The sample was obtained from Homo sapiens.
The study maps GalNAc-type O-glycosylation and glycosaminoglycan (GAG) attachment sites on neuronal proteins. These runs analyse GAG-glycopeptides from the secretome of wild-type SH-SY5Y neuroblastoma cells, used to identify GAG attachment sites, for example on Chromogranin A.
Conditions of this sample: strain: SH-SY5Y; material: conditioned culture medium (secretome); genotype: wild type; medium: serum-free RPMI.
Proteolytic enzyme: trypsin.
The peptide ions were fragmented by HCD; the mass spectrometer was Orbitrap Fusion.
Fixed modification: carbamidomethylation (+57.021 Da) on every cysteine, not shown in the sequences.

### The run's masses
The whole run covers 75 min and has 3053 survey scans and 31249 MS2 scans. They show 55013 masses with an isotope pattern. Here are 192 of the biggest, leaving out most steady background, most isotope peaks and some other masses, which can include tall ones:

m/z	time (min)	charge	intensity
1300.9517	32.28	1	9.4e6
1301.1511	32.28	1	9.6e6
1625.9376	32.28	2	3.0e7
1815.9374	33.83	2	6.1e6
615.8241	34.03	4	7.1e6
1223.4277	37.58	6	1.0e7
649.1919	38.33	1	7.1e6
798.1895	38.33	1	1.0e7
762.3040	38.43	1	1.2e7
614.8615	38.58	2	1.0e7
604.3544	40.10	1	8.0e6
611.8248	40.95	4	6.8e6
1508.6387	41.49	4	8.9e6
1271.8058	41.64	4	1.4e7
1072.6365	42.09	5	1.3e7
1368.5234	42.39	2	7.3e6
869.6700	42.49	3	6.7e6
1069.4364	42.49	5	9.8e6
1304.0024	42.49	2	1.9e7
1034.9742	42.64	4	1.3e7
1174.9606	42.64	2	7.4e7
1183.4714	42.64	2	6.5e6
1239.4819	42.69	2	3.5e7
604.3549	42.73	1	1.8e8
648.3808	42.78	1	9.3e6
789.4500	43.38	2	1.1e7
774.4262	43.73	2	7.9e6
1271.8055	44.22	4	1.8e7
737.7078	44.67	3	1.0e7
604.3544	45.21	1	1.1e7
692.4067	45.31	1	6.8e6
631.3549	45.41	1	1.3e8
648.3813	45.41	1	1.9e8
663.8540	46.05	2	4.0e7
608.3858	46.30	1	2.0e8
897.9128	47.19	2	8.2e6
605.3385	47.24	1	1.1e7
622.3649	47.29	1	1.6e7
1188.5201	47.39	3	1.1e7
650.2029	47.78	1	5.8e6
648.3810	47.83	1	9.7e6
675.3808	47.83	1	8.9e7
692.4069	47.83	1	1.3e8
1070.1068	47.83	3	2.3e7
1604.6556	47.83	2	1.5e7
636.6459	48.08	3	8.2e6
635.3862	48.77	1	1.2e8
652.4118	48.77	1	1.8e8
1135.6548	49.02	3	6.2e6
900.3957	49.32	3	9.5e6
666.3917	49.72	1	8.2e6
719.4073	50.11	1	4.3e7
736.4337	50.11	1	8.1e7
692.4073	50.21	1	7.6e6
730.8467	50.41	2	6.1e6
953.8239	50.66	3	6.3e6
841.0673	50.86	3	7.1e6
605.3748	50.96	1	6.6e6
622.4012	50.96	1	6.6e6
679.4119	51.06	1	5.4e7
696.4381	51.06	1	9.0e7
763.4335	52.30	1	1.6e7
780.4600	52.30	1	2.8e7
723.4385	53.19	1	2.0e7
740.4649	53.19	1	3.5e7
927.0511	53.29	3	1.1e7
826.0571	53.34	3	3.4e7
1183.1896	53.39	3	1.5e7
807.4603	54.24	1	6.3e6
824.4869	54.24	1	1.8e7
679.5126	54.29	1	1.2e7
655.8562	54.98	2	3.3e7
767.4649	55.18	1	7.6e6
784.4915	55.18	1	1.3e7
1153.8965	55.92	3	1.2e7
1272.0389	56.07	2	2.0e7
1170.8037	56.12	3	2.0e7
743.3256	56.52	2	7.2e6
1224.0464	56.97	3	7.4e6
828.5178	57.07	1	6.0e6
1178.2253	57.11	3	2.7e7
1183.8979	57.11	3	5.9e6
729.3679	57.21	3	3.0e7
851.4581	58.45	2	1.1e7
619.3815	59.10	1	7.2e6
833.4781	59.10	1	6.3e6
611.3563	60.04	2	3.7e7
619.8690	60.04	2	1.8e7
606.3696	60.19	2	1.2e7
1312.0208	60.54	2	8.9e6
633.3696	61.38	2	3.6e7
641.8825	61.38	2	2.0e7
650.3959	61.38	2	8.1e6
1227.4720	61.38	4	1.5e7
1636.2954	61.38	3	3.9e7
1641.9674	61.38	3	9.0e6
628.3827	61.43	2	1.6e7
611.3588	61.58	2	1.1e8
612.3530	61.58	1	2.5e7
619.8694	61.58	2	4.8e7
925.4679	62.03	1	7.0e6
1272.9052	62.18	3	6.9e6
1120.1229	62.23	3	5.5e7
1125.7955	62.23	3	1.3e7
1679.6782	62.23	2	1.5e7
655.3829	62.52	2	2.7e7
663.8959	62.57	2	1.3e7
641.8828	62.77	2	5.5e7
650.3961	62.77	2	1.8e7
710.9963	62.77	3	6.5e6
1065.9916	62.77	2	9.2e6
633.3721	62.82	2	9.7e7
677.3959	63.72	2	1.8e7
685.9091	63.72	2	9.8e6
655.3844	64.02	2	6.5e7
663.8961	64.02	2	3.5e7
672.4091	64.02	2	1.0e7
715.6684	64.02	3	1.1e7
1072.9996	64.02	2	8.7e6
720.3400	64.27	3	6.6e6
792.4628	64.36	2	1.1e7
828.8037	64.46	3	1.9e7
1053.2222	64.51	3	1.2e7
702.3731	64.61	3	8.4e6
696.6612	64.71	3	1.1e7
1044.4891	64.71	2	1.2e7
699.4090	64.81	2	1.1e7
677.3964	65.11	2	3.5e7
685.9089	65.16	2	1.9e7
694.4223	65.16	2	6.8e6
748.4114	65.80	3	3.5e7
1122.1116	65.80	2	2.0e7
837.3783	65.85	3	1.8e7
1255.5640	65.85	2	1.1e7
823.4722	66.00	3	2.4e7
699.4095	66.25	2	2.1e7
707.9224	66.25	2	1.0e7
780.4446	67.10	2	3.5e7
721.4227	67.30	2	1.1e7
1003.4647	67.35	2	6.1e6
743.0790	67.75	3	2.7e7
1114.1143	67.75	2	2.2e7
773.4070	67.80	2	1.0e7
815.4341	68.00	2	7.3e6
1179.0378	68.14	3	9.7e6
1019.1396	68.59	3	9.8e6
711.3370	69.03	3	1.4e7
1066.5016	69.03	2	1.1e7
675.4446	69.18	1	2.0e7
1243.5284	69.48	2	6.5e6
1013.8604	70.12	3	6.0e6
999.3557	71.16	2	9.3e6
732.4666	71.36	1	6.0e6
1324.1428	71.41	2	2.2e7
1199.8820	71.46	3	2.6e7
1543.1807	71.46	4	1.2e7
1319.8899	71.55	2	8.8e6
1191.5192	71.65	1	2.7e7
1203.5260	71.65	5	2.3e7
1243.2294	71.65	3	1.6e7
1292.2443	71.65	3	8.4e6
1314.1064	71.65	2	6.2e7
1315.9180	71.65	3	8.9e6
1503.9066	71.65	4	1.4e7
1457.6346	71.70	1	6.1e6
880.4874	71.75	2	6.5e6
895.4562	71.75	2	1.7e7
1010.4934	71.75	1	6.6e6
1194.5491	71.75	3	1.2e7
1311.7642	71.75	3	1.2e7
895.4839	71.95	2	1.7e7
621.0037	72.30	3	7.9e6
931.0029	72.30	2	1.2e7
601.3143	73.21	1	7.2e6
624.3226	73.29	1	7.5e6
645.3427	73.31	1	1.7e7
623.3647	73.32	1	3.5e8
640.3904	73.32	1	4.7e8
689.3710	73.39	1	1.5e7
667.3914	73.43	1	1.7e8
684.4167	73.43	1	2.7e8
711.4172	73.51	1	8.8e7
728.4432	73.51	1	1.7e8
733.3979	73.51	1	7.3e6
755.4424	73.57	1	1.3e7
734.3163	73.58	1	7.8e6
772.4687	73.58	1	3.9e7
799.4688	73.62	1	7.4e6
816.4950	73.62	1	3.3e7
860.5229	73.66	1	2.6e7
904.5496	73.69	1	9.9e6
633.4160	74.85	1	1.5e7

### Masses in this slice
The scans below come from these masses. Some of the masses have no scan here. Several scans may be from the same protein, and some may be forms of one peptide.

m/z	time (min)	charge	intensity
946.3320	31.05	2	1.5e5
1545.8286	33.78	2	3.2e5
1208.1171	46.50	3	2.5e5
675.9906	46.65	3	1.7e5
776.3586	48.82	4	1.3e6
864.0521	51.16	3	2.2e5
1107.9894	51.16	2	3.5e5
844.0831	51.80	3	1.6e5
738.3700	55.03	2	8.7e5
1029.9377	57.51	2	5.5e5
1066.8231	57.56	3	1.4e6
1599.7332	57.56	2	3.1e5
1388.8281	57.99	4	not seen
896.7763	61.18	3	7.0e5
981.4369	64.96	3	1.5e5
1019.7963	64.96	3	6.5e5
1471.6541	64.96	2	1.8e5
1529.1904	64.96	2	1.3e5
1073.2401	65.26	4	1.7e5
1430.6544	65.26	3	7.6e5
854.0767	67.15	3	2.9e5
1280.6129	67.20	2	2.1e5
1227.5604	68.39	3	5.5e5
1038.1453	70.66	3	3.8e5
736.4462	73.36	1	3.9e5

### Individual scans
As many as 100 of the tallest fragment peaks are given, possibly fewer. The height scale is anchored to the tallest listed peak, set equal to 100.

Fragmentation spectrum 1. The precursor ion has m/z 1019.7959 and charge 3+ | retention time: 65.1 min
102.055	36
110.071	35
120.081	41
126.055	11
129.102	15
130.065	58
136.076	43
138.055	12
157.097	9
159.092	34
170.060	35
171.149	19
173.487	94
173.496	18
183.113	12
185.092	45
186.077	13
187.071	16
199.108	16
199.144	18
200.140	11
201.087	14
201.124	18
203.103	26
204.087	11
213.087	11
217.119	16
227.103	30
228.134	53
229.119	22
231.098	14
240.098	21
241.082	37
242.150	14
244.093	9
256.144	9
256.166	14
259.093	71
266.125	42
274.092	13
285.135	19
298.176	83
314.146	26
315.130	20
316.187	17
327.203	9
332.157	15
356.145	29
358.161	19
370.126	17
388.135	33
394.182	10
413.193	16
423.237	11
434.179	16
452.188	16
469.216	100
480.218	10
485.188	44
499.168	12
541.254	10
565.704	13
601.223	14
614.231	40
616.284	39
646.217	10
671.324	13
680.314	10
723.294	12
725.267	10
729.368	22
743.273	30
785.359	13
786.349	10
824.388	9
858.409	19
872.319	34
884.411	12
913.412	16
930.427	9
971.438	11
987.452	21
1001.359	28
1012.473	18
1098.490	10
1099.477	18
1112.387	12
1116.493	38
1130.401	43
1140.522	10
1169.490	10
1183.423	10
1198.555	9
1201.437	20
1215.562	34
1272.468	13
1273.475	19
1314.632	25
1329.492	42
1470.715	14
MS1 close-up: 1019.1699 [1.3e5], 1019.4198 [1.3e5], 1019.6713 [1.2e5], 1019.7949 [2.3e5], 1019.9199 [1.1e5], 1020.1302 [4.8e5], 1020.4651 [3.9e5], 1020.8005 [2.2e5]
Top hit: TTIPEEEEEEEEAAGVVVEEELFHQQG
P(correct): 99%
Fragment assignments: y3 at 332.16, y4 at 469.22, y5 at 616.28, y6 at 729.37, y7 at 858.41, y8 at 987.45, y9 at 1116.49, y10 at 1215.56, y11 at 1314.63, y13 at 1470.72, b2 at 203.10, b3 at 316.19, b6 at 671.32, y2-NH3 at 187.07, y3-H2O at 314.15, y3-NH3 at 315.13, y4-NH3 at 452.19, y9-H2O at 1098.49, y9-NH3 at 1099.48, b2-H2O at 185.09, b3-H2O at 298.18, b10-H2O at 1169.49, internal AGV at 228.13, internal GVV at 256.17, internal AGVV at 327.20, internal PEE at 356.15, internal VEE at 358.16, internal EEE-H2O at 370.13, internal EEE at 388.14, internal HQQ at 394.18, internal FHQ at 413.19, internal PEEE at 485.19, internal FHQQ at 541.25, internal PEEEE at 614.23, internal PEEEEE at 743.27, imm(E) at 102.06, imm(H) at 110.07, imm(F) at 120.08

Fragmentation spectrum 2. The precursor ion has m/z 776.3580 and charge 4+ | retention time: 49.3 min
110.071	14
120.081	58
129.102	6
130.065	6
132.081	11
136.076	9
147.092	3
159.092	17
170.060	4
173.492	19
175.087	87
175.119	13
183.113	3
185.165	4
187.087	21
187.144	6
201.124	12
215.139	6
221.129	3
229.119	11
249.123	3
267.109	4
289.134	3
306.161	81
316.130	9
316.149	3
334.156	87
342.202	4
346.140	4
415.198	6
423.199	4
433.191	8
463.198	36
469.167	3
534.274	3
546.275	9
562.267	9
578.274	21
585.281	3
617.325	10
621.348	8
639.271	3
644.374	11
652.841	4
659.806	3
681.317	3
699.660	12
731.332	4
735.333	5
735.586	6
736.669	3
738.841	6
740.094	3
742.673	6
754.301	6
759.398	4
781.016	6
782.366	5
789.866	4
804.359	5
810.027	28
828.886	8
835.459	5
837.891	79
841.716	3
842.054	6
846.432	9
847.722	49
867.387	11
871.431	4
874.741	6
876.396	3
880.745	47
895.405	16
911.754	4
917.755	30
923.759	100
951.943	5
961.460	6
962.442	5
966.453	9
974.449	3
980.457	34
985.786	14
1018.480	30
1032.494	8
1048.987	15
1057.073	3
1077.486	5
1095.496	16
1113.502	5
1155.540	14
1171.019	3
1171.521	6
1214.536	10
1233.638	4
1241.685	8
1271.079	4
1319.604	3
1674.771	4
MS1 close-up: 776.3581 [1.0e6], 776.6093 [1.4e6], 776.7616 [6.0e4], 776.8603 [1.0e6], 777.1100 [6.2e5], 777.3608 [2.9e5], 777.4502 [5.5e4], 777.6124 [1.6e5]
Top hit: FWEVISDEHGIDPTGTYHGDSDLQLDR
P(correct): 99%
Fragment assignments: y1 at 175.12, y5 at 644.37, y6 at 759.40, y7 at 846.43, y8 at 961.46, y9 at 1018.48, y10 at 1155.54, y10++ at 578.27, y11++ at 659.81, y13++ at 738.84, y15 at 1674.77, y15++ at 837.89, y16++ at 895.41, y17++ at 951.94, y18++ at 980.46, y19++ at 1048.99, y19+++ at 699.66, y20++ at 1113.50, y20+++ at 742.67, y21++ at 1171.02, y21+++ at 781.02, y22++ at 1214.54, y22+++ at 810.03, y23++ at 1271.08, y23+++ at 847.72, y24+++ at 880.75, y25+++ at 923.76, y26+++ at 985.79, b2 at 334.16, b3 at 463.20, b4 at 562.27, b17++ at 974.45, y15-H2O++ at 828.89, a2 at 306.16, a4 at 534.27, internal IS-H2O at 183.11, internal IS at 201.12, internal EV at 229.12, internal EH at 267.11, internal WE at 316.13, internal ISD at 316.15, internal EVI at 342.20, internal WEV at 415.20, internal HGID at 423.20, internal SDEH at 469.17, imm(H) at 110.07, imm(F) at 120.08, imm(Y) at 136.08, imm(W) at 159.09, y21++ M+1 at 1171.52

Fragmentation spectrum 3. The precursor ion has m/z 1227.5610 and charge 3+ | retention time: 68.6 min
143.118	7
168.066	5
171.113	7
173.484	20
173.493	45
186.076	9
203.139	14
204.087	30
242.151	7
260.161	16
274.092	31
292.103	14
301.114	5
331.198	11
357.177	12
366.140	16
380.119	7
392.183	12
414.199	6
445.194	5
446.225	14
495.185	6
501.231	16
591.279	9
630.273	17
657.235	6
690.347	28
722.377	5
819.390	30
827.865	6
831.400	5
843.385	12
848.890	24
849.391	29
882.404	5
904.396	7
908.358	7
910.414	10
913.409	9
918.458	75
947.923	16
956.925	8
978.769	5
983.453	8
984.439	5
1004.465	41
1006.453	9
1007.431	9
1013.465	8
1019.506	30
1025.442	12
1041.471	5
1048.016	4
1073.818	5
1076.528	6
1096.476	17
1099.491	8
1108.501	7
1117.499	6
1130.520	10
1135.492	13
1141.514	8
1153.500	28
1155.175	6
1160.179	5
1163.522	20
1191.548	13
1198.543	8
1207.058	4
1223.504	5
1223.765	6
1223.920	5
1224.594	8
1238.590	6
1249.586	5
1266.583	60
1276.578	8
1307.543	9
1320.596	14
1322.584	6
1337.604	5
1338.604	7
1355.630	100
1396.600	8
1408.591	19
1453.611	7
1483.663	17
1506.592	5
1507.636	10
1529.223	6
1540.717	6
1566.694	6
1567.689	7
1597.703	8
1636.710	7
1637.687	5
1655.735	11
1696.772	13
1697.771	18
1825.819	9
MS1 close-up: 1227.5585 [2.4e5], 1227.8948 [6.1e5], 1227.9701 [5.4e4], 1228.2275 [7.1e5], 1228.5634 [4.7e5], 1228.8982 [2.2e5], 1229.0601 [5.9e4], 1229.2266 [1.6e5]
Top hit: IYEGQVEVTGDEYNVESIDGQPGAFTCYLDAGLA
P(correct): 99%
Fragment assignments: y2 at 203.14, y3 at 260.16, y4 at 331.20, y5 at 446.23, y7 at 722.38, y8 at 882.40, y9 at 983.45, y10 at 1130.52, y13 at 1355.63, y15 at 1540.72, y16 at 1655.74, b5 at 591.28, b6 at 690.35, b7 at 819.39, b8 at 918.46, b9 at 1019.51, b10 at 1076.53, b11 at 1191.55, b12 at 1320.60, b13 at 1483.66, b14 at 1597.70, b15 at 1696.77, b16 at 1825.82, y3-H2O at 242.15, internal DGQ at 301.11, internal QVE at 357.18, internal YLD at 392.18, internal EGQV at 414.20, internal ESID at 445.19, b15 M+1 at 1697.77

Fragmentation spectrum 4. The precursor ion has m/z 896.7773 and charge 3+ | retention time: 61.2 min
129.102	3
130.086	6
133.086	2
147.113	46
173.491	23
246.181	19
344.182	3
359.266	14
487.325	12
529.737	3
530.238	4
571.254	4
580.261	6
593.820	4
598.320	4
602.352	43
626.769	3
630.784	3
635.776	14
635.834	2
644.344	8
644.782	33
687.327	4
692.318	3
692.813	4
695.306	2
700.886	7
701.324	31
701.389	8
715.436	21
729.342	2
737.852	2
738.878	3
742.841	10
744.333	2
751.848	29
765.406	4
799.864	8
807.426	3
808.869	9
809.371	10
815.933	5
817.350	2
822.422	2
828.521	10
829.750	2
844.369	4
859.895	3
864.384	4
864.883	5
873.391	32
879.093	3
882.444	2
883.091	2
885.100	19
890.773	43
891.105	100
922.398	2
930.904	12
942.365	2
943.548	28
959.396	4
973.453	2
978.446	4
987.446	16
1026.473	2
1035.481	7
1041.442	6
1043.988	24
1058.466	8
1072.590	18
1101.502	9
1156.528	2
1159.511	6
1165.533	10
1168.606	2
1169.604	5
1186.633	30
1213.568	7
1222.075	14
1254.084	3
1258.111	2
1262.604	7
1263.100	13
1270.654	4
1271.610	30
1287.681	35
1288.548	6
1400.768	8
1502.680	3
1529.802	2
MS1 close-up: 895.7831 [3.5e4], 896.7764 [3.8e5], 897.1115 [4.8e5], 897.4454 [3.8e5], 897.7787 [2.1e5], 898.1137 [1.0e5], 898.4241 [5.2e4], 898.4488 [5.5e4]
Top hit: QEDKDDLDVTELTNEDLLDQLVK
P(correct): 99%
Fragment assignments: y1 at 147.11, y2 at 246.18, y3 at 359.27, y4 at 487.33, y5 at 602.35, y6 at 715.44, y7 at 828.52, y8 at 943.55, y9 at 1072.59, y10 at 1186.63, y10++ at 593.82, y11 at 1287.68, y11++ at 644.34, y12 at 1400.77, y12++ at 700.89, y13 at 1529.80, y13++ at 765.41, y14++ at 815.93, b7 at 844.37, b8 at 959.40, b9 at 1058.47, b9++ at 529.74, b10 at 1159.51, b10++ at 580.26, b11 at 1288.55, b11++ at 644.78, b12++ at 701.32, b13 at 1502.68, b13++ at 751.85, b14++ at 808.87, b15++ at 873.39, b16++ at 930.90, b17++ at 987.45, b18++ at 1043.99, b19++ at 1101.50, b20++ at 1165.53, b21++ at 1222.08, b22++ at 1271.61, y1-H2O at 129.10, y1-NH3 at 130.09, y10-NH3 at 1169.60, y11-NH3 at 1270.65, y11-NH3++ at 635.83, y14-NH3++ at 807.43, b8-NH3 at 942.37, b9-NH3 at 1041.44, b10-H2O++ at 571.25, b11-H2O++ at 635.78, b12-H2O++ at 692.32, b12-NH3++ at 692.81, b13-H2O++ at 742.84, b14-H2O++ at 799.86, b15-H2O++ at 864.38, b15-NH3++ at 864.88, b16-NH3++ at 922.40, b17-H2O++ at 978.45, b18-NH3++ at 1035.48, b20-H2O++ at 1156.53, b21-NH3++ at 1213.57, b22-H2O++ at 1262.60, b22-NH3++ at 1263.10, prec-H2O+++ at 890.77, prec-NH3+++ at 891.11, internal TEL at 344.18, b9++ M+1 at 530.24, y12++ M+1 at 701.39, b14++ M+1 at 809.37

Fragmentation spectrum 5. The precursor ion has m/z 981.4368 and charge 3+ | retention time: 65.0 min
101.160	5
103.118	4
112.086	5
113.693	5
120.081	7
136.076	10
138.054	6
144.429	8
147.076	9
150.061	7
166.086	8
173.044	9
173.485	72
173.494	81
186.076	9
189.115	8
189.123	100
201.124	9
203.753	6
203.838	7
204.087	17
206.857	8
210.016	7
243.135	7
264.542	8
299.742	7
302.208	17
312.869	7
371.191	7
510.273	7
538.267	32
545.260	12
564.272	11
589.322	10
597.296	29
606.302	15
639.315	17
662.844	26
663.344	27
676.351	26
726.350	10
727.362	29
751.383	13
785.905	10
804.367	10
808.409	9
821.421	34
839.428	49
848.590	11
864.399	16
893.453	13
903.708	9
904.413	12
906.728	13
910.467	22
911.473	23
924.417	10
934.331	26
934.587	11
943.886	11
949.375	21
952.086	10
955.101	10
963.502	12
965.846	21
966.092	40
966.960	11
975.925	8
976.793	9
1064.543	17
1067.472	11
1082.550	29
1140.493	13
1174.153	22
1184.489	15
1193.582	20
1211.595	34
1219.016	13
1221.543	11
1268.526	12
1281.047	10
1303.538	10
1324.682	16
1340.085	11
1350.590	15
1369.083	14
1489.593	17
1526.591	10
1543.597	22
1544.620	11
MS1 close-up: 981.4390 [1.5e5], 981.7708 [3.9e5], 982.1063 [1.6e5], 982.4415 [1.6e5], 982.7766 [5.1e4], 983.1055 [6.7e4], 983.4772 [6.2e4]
Top hit: FAGYVTSIAATELEDDDDDYSSSTSLLG
P(correct): 90%
Fragment assignments: y2 at 189.12, y3 at 302.21, y8 at 751.38, y14 at 1489.59, b5 at 538.27, b6 at 639.32, b7 at 726.35, b8 at 839.43, b9 at 910.47, b11 at 1082.55, b12 at 1211.60, b13 at 1324.68, b8-H2O at 821.42, b10-H2O at 963.50, b11-H2O at 1064.54, b12-H2O at 1193.58, a5 at 510.27, imm(F) at 120.08, imm(Y) at 136.08, b9 M+1 at 911.47

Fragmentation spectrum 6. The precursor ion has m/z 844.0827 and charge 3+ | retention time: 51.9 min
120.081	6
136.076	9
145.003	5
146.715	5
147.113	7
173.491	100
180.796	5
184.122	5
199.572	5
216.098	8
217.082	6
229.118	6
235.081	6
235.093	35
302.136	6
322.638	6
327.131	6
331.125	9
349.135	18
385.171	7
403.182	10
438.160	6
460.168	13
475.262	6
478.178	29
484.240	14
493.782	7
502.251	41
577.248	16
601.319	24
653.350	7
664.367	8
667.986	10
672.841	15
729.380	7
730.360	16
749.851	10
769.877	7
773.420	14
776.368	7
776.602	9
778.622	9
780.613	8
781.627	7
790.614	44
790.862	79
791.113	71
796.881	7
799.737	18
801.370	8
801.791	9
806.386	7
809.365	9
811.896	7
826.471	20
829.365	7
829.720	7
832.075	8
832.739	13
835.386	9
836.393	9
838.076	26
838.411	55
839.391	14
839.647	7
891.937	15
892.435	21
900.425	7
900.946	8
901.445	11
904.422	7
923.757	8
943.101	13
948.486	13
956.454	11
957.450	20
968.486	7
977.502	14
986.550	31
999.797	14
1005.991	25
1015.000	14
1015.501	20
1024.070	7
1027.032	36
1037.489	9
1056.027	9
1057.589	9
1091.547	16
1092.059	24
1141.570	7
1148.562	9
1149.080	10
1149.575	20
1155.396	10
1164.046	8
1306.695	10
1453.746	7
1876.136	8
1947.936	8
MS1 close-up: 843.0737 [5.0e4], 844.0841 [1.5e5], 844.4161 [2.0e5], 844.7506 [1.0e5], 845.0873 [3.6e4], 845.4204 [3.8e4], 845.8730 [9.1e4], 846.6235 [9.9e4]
Top hit: VSDTVVEPYNATLSVHQLVENTD
P(correct): 90%
Fragment assignments: y2 at 235.09, y3 at 349.14, y4 at 478.18, y5 at 577.25, y16++ at 900.95, y18++ at 1015.00, b3 at 302.14, b4 at 403.18, b5 at 502.25, b6 at 601.32, b7 at 730.36, b18++ at 977.50, b19++ at 1027.03, b20++ at 1091.55, b21++ at 1148.56, y2-H2O at 217.08, y3-H2O at 331.13, y4-H2O at 460.17, y7-NH3 at 801.37, y9-NH3 at 1037.49, y16-H2O++ at 891.94, y16-NH3++ at 892.44, y17-H2O++ at 956.45, y18-H2O++ at 1005.99, y19-NH3++ at 1056.03, y21-NH3++ at 1164.05, b4-H2O at 385.17, b5-H2O at 484.24, b18-H2O++ at 968.49, prec-H2O+++ at 838.08, prec-NH3+++ at 838.41, imm(Y) at 136.08, y16++ M+1 at 901.45, y18++ M+1 at 1015.50

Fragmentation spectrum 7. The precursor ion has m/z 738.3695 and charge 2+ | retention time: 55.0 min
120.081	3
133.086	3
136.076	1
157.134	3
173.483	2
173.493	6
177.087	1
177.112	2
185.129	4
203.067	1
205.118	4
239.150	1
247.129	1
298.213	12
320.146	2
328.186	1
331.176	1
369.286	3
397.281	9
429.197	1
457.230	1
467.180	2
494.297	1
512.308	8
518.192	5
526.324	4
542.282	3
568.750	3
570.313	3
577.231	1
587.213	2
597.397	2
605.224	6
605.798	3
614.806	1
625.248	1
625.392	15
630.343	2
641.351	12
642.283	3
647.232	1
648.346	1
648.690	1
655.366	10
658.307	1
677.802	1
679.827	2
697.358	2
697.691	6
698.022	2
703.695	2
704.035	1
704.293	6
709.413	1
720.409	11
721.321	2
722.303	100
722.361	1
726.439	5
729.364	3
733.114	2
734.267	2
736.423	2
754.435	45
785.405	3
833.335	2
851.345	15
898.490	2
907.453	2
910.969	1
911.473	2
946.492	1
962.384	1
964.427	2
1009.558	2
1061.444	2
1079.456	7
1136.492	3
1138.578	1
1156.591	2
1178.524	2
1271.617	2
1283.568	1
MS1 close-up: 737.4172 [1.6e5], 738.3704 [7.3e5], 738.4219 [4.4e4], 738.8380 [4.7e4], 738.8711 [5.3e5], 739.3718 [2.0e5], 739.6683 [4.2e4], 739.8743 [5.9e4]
Top hit: AILVDLEPGTM(ox)DSV
P(correct): 99%
Fragment assignments: y2 at 205.12, y3 at 320.15, y4 at 467.18, y6 at 625.25, y7 at 722.30, y8 at 851.35, y9 at 964.43, y10 at 1079.46, y11 at 1178.52, b2 at 185.13, b3 at 298.21, b4 at 397.28, b5 at 512.31, b6 at 625.39, b7 at 754.44, b10 at 1009.56, b11 at 1156.59, b12 at 1271.62, y7-CH4SO at 658.31, y7-H2O at 704.29, y8-H2O at 833.34, y10-H2O at 1061.44, b5-H2O at 494.30, b7-H2O at 736.42, b11-H2O at 1138.58, a2 at 157.13, a4 at 369.29, a6 at 597.40, a7 at 726.44, prec-H2O++ at 729.36, internal DS at 203.07, internal LVD at 328.19, internal VDLE at 457.23, internal PGTM(ox)D at 518.19, internal PGTM(ox)DS at 605.22

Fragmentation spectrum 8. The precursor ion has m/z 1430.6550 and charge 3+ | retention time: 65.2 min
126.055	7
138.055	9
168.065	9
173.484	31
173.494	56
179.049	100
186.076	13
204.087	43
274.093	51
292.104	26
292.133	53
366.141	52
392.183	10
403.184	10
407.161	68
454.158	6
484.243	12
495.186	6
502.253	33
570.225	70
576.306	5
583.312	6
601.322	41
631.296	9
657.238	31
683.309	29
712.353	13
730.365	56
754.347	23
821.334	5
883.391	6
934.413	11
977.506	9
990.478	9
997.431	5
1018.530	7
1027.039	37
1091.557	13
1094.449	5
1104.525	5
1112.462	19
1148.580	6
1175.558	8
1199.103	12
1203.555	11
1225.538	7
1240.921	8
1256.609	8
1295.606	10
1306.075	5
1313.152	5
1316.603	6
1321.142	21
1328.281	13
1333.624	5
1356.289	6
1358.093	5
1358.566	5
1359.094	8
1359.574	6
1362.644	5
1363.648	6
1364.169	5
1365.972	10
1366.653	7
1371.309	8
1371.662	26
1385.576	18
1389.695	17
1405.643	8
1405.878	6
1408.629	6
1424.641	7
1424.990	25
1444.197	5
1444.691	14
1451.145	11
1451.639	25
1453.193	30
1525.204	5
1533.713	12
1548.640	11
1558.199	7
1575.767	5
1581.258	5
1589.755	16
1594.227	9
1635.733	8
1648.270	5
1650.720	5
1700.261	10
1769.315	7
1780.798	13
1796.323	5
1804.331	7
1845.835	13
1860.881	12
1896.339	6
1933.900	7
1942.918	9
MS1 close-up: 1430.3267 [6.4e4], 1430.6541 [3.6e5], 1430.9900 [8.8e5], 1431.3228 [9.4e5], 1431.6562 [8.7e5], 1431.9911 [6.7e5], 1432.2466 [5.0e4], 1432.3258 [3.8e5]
Compared with scan 6, this peptide measures about 1759.72 Da heavier. Recurring here: scan 6's b4, b5, b6, b7, b18++, b19++, b20++ and b21++. Moved by the same mass, divided by the ion's charge: scan 6's y16++ to 1780.80 (y30++ here).
Top hit: VSDTVVEPYNATLSVHQLVENTDETYCIDNEALYDIC
P(correct): 99%
Fragment assignments: y1 at 179.05, y2 at 292.13, y3 at 407.16, y4 at 570.23, y5 at 683.31, y6 at 754.35, y7 at 883.39, y8 at 997.43, y9 at 1112.46, y10 at 1225.54, y11 at 1385.58, y12 at 1548.64, y22++ at 1358.09, y24++ at 1451.15, y26++ at 1558.20, y30++ at 1780.80, b4 at 403.18, b5 at 502.25, b6 at 601.32, b7 at 730.37, b9 at 990.48, b10 at 1104.53, b11 at 1175.56, b13 at 1389.70, b18++ at 977.51, b19++ at 1027.04, b20++ at 1091.56, b21++ at 1148.58, b22++ at 1199.10, b23++ at 1256.61, b24++ at 1321.14, b25++ at 1371.66, b26++ at 1453.19, b28++ at 1589.76, b32++ at 1804.33, b33++ at 1860.88, y9-H2O at 1094.45, b5-H2O at 484.24, b6-H2O at 583.31, b7-H2O at 712.35, b19-NH3++ at 1018.53, b26-H2O++ at 1444.20, b26-NH3++ at 1444.69, b34-NH3++ at 1933.90, prec-H2O+++ at 1424.64, prec-NH3+++ at 1424.99, internal LYD at 392.18, y24++ M+1 at 1451.64

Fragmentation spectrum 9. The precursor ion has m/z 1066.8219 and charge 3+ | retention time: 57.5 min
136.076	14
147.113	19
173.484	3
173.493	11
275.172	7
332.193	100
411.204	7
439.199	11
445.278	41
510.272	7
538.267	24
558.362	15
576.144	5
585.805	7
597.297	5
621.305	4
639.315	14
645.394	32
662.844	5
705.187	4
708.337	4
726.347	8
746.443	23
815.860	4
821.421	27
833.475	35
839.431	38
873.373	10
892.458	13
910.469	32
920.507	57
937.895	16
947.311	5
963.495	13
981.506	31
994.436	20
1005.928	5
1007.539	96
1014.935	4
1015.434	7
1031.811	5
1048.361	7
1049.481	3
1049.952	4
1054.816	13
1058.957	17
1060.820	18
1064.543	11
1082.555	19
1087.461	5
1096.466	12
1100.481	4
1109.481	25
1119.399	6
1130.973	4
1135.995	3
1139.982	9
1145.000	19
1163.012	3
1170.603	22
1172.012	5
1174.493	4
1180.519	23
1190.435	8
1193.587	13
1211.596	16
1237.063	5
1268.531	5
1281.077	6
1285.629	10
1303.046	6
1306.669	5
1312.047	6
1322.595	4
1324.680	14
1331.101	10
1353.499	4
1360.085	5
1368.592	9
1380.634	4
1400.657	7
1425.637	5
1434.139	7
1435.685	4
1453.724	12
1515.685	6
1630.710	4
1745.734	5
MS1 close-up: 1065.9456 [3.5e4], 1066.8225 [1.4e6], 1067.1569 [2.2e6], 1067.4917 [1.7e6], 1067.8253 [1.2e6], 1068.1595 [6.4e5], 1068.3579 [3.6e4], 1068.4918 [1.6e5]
Compared with scan 5, this peptide measures about 256.16 Da heavier. Recurring here: scan 5's b5, b6, b7, b8, b9, b11, b12 and b13. Moved by the same mass: that scan's y2 to 445.28 (y4 here), y3 to 558.36 (y5 here), y8 to 1007.54 (y10 here), y14 to 1745.73 (y16 here).
Top hit: FAGYVTSIAATELEDDDDDYSSSTSLLGQK
P(correct): 99%
Fragment assignments: y1 at 147.11, y2 at 275.17, y3 at 332.19, y4 at 445.28, y5 at 558.36, y6 at 645.39, y7 at 746.44, y8 at 833.48, y9 at 920.51, y10 at 1007.54, y11 at 1170.60, y11++ at 585.81, y12 at 1285.63, y13 at 1400.66, y14 at 1515.69, y15 at 1630.71, y15++ at 815.86, y16 at 1745.73, y16++ at 873.37, y17++ at 937.90, y18++ at 994.44, y19++ at 1058.96, y20++ at 1109.48, y21++ at 1145.00, y22++ at 1180.52, y23++ at 1237.06, y25++ at 1331.10, y26++ at 1380.63, b4 at 439.20, b5 at 538.27, b6 at 639.32, b7 at 726.35, b8 at 839.43, b9 at 910.47, b10 at 981.51, b11 at 1082.56, b12 at 1211.60, b13 at 1324.68, b14 at 1453.72, y19-H2O++ at 1049.95, y20-H2O++ at 1100.48, y21-H2O++ at 1136.00, y22-NH3++ at 1172.01, y25-NH3++ at 1322.60, b6-H2O at 621.31, b7-H2O at 708.34, b8-H2O at 821.42, b9-H2O at 892.46, b10-H2O at 963.50, b11-H2O at 1064.54, b12-H2O at 1193.59, b13-H2O at 1306.67, a4 at 411.20, a5 at 510.27, prec-H2O+++ at 1060.82, imm(Y) at 136.08

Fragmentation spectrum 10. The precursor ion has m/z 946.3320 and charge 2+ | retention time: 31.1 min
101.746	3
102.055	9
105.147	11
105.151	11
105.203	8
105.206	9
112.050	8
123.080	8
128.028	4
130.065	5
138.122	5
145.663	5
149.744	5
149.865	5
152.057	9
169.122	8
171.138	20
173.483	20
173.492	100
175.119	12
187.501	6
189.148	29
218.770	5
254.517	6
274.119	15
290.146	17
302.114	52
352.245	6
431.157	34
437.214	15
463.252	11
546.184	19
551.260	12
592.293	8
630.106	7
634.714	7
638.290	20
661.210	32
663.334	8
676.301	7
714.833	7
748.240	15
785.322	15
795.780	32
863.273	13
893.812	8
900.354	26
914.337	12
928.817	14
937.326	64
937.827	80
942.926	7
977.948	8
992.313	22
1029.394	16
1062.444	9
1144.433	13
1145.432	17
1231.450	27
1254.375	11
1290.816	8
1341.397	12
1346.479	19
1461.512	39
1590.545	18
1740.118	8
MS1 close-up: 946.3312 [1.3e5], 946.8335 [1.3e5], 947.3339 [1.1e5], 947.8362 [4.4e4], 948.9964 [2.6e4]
Top hit: DWEDDSDEDM(ox)SNFDR
P(correct): 99%
Fragment assignments: y1 at 175.12, y2 at 290.15, y3 at 437.21, y4 at 551.26, y5 at 638.29, y6 at 785.32, y7 at 900.35, y8 at 1029.39, y10 at 1231.45, y11 at 1346.48, y12 at 1461.51, y13 at 1590.55, y13++ at 795.78, b2 at 302.11, b3 at 431.16, b4 at 546.18, b5 at 661.21, b6 at 748.24, b7 at 863.27, b8 at 992.31, b10 at 1254.38, b11 at 1341.40, a2 at 274.12, prec-CH4SO++ at 914.34, prec-H2O++ at 937.33, prec-NH3++ at 937.83, imm(E) at 102.06

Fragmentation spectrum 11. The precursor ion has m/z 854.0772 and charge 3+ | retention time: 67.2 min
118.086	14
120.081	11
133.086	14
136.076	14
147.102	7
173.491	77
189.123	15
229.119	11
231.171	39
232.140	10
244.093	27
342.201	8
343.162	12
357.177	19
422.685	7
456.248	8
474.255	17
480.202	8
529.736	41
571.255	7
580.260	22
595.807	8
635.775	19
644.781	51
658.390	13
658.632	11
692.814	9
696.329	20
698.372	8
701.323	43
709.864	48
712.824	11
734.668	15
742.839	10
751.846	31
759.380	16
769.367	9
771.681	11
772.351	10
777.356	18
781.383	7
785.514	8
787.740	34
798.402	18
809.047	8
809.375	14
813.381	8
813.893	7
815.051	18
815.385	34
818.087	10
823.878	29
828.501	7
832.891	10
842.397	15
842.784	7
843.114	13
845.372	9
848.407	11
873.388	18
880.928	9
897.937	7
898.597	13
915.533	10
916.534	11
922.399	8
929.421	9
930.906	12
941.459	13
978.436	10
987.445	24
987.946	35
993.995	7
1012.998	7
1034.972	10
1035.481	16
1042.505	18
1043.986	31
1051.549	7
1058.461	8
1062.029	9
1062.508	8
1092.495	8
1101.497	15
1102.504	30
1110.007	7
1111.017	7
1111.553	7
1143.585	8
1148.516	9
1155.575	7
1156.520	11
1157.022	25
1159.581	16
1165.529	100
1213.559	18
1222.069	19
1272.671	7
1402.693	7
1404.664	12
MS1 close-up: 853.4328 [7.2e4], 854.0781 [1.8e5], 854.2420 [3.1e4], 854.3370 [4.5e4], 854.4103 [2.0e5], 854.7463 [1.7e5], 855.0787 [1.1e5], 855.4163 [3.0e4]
Compared with scan 4, this peptide measures about 128.10 Da lighter. The peaks in common include that scan's b13++, b15++, b16++, b17++, b18++, b19++, b20++ and b21++. Shifted by that mass: that scan's y2 to 118.09 (y1 here), y3 to 231.17 (y2 here), y5 to 474.26 (y4 here), y11 to 1159.58 (y10 here), y12 to 1272.67 (y11 here).
Top hit: QEDKDDLDVTELTNEDLLDQLV
P(correct): 99%
Fragment assignments: y1 at 118.09, y2 at 231.17, y4 at 474.26, y10 at 1159.58, y11 at 1272.67, b7++ at 422.69, b8++ at 480.20, b9 at 1058.46, b9++ at 529.74, b10++ at 580.26, b11++ at 644.78, b12++ at 701.32, b13++ at 751.85, b15++ at 873.39, b16++ at 930.91, b17++ at 987.45, b18++ at 1043.99, b19++ at 1101.50, b20++ at 1165.53, b21++ at 1222.07, y3-NH3 at 342.20, y4-H2O at 456.25, b10-H2O++ at 571.26, b11-H2O++ at 635.78, b12-NH3++ at 692.81, b13-H2O++ at 742.84, b17-H2O++ at 978.44, b18-H2O++ at 1034.97, b18-NH3++ at 1035.48, b19-H2O++ at 1092.50, b20-H2O++ at 1156.52, b20-NH3++ at 1157.02, b21-NH3++ at 1213.56, prec-NH3+++ at 848.41, internal DL at 229.12, internal NE at 244.09, internal LDQ at 357.18, b17++ M+1 at 987.95

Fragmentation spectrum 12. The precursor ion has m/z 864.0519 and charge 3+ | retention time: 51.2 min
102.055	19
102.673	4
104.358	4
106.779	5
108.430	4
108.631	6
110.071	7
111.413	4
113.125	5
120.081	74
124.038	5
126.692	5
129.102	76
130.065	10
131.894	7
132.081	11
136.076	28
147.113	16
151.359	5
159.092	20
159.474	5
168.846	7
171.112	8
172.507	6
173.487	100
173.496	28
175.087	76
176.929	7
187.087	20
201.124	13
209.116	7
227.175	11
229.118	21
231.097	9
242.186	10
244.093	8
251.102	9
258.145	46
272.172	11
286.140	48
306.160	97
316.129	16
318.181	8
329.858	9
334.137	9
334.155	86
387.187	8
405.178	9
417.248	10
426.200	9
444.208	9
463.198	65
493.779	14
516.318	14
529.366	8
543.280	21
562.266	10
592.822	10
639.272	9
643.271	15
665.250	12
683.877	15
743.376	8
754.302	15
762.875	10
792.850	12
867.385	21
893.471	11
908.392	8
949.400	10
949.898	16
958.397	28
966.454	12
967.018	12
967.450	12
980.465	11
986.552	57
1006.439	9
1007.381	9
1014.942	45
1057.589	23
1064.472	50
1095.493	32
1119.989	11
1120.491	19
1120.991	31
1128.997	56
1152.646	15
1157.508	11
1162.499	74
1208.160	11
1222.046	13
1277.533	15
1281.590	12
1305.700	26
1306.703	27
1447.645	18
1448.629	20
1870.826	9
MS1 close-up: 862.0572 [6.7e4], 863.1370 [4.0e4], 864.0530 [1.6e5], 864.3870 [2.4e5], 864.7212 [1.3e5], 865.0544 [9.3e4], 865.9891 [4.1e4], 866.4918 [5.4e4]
Relative to scan 2, this peptide measures about 512.27 Da lighter. Recurring here: that scan's b2, b3 and b4. Moved by the same mass, divided by the ion's charge: scan 2's y10 to 643.27 (y6 here), y15 to 1162.50 (y11 here), y16++ to 639.27 (y12++ here), y19++ to 792.85 (y15++ here), y22++ to 958.40 (y18++ here).
Top hit: FWEVISDEHGIDPTGTYHGDSDL
P(correct): 99%
Fragment assignments: y6 at 643.27, y11 at 1162.50, y12 at 1277.53, y12++ at 639.27, y14 at 1447.65, y15++ at 792.85, y18++ at 958.40, y19++ at 1014.94, y20++ at 1064.47, y22++ at 1222.05, b2 at 334.16, b3 at 463.20, b4 at 562.27, b8 at 1006.44, b20++ at 1129.00, y2-H2O at 229.12, y18-H2O++ at 949.40, b20-H2O++ at 1119.99, a2 at 306.16, internal GID at 286.14, imm(E) at 102.06, imm(H) at 110.07, imm(F) at 120.08, imm(Y) at 136.08, imm(W) at 159.09, y18-H2O++ M+1 at 949.90, b20-H2O++ M+1 at 1120.49, b20-H2O++ M+2 at 1120.99

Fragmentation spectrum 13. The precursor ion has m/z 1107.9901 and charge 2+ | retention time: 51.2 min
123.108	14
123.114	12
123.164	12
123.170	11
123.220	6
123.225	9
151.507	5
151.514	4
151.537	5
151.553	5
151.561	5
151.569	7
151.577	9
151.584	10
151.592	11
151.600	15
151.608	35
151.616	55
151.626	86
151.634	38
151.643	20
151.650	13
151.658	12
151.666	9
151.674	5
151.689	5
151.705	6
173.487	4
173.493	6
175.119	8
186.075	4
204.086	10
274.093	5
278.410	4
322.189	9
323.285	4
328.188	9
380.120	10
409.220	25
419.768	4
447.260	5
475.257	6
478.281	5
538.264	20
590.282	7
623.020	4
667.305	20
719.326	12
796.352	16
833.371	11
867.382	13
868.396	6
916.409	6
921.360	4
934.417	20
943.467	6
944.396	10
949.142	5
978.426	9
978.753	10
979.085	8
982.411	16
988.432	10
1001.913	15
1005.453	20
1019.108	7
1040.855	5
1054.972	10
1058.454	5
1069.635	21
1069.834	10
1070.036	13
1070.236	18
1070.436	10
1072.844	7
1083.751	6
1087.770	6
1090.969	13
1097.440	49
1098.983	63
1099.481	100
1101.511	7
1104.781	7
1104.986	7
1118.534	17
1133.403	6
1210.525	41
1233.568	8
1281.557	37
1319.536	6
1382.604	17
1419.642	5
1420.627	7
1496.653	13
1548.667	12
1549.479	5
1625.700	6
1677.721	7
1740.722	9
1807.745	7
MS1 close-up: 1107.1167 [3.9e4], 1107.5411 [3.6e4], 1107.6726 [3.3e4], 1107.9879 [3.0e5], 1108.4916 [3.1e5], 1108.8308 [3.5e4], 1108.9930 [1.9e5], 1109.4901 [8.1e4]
Top hit: VIDFDENTALDDAEEESFR
P(correct): 99%
Fragment assignments: y1 at 175.12, y2 at 322.19, y3 at 409.22, y4 at 538.26, y5 at 667.31, y6 at 796.35, y7 at 867.38, y8 at 982.41, y9 at 1097.44, y10 at 1210.53, y11 at 1281.56, y12 at 1382.60, y13 at 1496.65, y14 at 1625.70, y15 at 1740.72, y16++ at 944.40, y17++ at 1001.91, y18++ at 1058.45, b3 at 328.19, b4 at 475.26, b5 at 590.28, b6 at 719.33, b7 at 833.37, b8 at 934.42, b9 at 1005.45, b10 at 1118.53, b11 at 1233.57, b13 at 1419.64, b14 at 1548.67, b15 at 1677.72, b8-H2O at 916.41, b9-NH3 at 988.43, b10-NH3 at 1101.51, a4 at 447.26, prec-H2O++ at 1098.98, prec-NH3++ at 1099.48

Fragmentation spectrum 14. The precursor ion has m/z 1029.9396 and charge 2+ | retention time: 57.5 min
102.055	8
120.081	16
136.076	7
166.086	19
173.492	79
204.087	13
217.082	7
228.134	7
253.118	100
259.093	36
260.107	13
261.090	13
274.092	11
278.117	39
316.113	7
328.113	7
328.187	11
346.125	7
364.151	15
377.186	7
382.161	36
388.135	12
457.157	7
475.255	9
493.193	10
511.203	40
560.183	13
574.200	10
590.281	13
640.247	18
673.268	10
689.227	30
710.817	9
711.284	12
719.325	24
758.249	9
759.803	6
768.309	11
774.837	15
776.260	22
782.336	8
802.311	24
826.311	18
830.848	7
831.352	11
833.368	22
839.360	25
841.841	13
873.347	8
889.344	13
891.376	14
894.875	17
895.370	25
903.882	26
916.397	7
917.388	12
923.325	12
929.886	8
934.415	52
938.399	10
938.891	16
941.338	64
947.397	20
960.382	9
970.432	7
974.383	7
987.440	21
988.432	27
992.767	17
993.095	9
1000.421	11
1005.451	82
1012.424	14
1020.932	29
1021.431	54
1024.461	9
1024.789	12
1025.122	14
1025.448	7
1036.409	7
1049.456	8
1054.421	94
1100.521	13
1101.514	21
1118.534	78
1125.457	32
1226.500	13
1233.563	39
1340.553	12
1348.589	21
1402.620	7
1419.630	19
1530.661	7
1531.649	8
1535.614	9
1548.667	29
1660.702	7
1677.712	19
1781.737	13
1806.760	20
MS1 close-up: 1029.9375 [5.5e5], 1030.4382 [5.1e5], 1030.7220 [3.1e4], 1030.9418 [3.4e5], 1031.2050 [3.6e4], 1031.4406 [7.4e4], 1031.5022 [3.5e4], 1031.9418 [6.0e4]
Against scan 13, this peptide measures about 156.10 Da lighter. Recurring here: scan 13's b7, b8, b9, b10, b11, b13, b14 and b15. Shifted by that mass: scan 13's y2 to 166.09 (y1 here), y3 to 253.12 (y2 here), y4 to 382.16 (y3 here), y5 to 511.20 (y4 here), y6 to 640.25 (y5 here).
Top hit: VIDFDENTALDDAEEESF
P(correct): 99%
Fragment assignments: y1 at 166.09, y2 at 253.12, y3 at 382.16, y4 at 511.20, y5 at 640.25, y6 at 711.28, y7 at 826.31, y8 at 941.34, y9 at 1054.42, y10 at 1125.46, y11 at 1226.50, y12 at 1340.55, b3 at 328.19, b4 at 475.26, b5 at 590.28, b6 at 719.33, b7 at 833.37, b8 at 934.42, b9 at 1005.45, b10 at 1118.53, b11 at 1233.56, b12 at 1348.59, b13 at 1419.63, b14 at 1548.67, b15 at 1677.71, b16 at 1806.76, y3-H2O at 364.15, y4-H2O at 493.19, y8-H2O at 923.33, y9-H2O at 1036.41, b8-H2O at 916.40, b8-NH3 at 917.39, b9-H2O at 987.44, b9-NH3 at 988.43, b10-H2O at 1100.52, b10-NH3 at 1101.51, b14-H2O at 1530.66, b14-NH3 at 1531.65, prec-H2O++ at 1020.93, prec-NH3++ at 1021.43, internal ES at 217.08, internal EE at 259.09, internal DAE at 316.11, internal EES-H2O at 328.11, internal EES at 346.13, internal EEE at 388.14, imm(E) at 102.06, imm(F) at 120.08

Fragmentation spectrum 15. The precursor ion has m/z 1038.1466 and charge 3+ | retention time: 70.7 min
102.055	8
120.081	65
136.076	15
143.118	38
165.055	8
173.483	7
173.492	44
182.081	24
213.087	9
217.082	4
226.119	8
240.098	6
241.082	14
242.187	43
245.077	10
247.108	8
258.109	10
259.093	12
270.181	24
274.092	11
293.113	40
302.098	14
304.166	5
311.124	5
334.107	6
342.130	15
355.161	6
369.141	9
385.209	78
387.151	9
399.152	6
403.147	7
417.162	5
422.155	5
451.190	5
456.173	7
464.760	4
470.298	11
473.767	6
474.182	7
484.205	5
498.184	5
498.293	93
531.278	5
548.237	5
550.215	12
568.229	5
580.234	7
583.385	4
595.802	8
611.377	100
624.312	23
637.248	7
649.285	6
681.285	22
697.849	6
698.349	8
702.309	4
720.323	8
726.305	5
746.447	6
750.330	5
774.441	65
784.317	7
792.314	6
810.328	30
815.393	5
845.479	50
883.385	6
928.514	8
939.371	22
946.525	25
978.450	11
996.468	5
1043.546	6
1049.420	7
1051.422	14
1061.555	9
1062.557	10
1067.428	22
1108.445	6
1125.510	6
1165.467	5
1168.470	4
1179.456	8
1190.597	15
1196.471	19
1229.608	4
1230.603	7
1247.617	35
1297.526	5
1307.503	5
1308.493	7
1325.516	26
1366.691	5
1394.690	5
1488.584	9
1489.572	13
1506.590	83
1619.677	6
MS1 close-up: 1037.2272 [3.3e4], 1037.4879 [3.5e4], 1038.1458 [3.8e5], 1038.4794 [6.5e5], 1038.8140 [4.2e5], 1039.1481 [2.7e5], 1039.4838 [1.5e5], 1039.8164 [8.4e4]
Top hit: unassigned

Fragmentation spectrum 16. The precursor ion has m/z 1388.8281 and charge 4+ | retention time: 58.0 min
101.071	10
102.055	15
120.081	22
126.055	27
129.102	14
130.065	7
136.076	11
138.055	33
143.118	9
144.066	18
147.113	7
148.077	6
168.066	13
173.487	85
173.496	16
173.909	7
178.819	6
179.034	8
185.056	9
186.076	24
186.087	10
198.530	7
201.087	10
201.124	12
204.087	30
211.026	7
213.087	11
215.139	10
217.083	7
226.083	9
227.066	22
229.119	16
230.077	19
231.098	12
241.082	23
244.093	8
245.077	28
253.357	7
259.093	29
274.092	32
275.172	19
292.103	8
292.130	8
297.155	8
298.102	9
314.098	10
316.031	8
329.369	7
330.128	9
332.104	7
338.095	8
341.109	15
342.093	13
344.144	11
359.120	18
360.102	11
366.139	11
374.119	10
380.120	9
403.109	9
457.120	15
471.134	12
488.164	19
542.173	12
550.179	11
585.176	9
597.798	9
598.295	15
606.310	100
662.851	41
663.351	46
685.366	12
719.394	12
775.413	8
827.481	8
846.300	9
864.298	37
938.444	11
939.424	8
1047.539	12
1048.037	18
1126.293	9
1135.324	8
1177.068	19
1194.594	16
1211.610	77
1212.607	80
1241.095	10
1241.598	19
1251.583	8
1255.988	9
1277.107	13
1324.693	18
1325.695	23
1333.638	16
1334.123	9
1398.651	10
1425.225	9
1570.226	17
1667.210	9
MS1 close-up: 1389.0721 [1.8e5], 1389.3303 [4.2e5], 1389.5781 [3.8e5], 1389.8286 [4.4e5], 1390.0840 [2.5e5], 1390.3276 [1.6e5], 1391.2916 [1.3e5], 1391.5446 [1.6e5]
Top hit: no reliable match

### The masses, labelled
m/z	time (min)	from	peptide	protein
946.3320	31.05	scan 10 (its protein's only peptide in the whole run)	DWEDDSDEDM(ox)SNFDR	PTGES3 (rests on one peptide)
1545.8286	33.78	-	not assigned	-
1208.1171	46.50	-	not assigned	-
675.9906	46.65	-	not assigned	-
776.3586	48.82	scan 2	FWEVISDEHGIDPTGTYHGDSDLQLDR	TUBB
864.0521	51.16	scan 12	FWEVISDEHGIDPTGTYHGDSDL	TUBB (or a close relative)
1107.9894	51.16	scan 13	VIDFDENTALDDAEEESFR	RCN2
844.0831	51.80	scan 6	VSDTVVEPYNATLSVHQLVENTD	TUBB (or a close relative)
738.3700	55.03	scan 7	AILVDLEPGTM(ox)DSV	TUBB (or a close relative)
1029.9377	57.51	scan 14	VIDFDENTALDDAEEESF	RCN2
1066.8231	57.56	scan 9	FAGYVTSIAATELEDDDDDYSSSTSLLGQK	SF3B1
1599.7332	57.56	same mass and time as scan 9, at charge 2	FAGYVTSIAATELEDDDDDYSSSTSLLGQK	SF3B1
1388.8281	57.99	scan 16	not assigned	-
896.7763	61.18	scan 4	QEDKDDLDVTELTNEDLLDQLVK	TMPO
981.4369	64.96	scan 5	FAGYVTSIAATELEDDDDDYSSSTSLLG	SF3B1
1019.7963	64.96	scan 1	TTIPEEEEEEEEAAGVVVEEELFHQQG	LMNB1
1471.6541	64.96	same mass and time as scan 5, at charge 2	FAGYVTSIAATELEDDDDDYSSSTSLLG	SF3B1
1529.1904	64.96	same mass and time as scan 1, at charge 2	TTIPEEEEEEEEAAGVVVEEELFHQQG	LMNB1
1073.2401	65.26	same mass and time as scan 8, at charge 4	VSDTVVEPYNATLSVHQLVENTDETYCIDNEALYDIC	TUBB (or a close relative)
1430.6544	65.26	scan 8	VSDTVVEPYNATLSVHQLVENTDETYCIDNEALYDIC	TUBB (or a close relative)
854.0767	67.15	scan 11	QEDKDDLDVTELTNEDLLDQLV	TMPO
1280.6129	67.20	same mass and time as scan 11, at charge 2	QEDKDDLDVTELTNEDLLDQLV	TMPO
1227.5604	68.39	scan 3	IYEGQVEVTGDEYNVESIDGQPGAFTCYLDAGLA	RPL5
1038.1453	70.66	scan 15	not assigned	-
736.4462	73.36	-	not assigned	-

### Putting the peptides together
- Scans 2, 6, 7, 8 and 12: 5 peptides of Tubulin beta chain (TUBB, P07437). These scans cover residues 20-46, 63-76 and 175-211 of its 444 residues. 4 of the peptides could also come from a close relative.
- Scans 4 and 11: 2 peptides of Lamina-associated polypeptide 2, isoform alpha (TMPO, P42166). These scans cover residues 104-126 of its 694 residues.
- Scans 5 and 9: 2 peptides of Splicing factor 3B subunit 1 (SF3B1, O75533). These scans cover residues 51-80 of its 1304 residues.
- Scans 13 and 14: 2 peptides of Reticulocalbin-2 (RCN2, Q14257). These scans cover residues 130-148 of its 317 residues.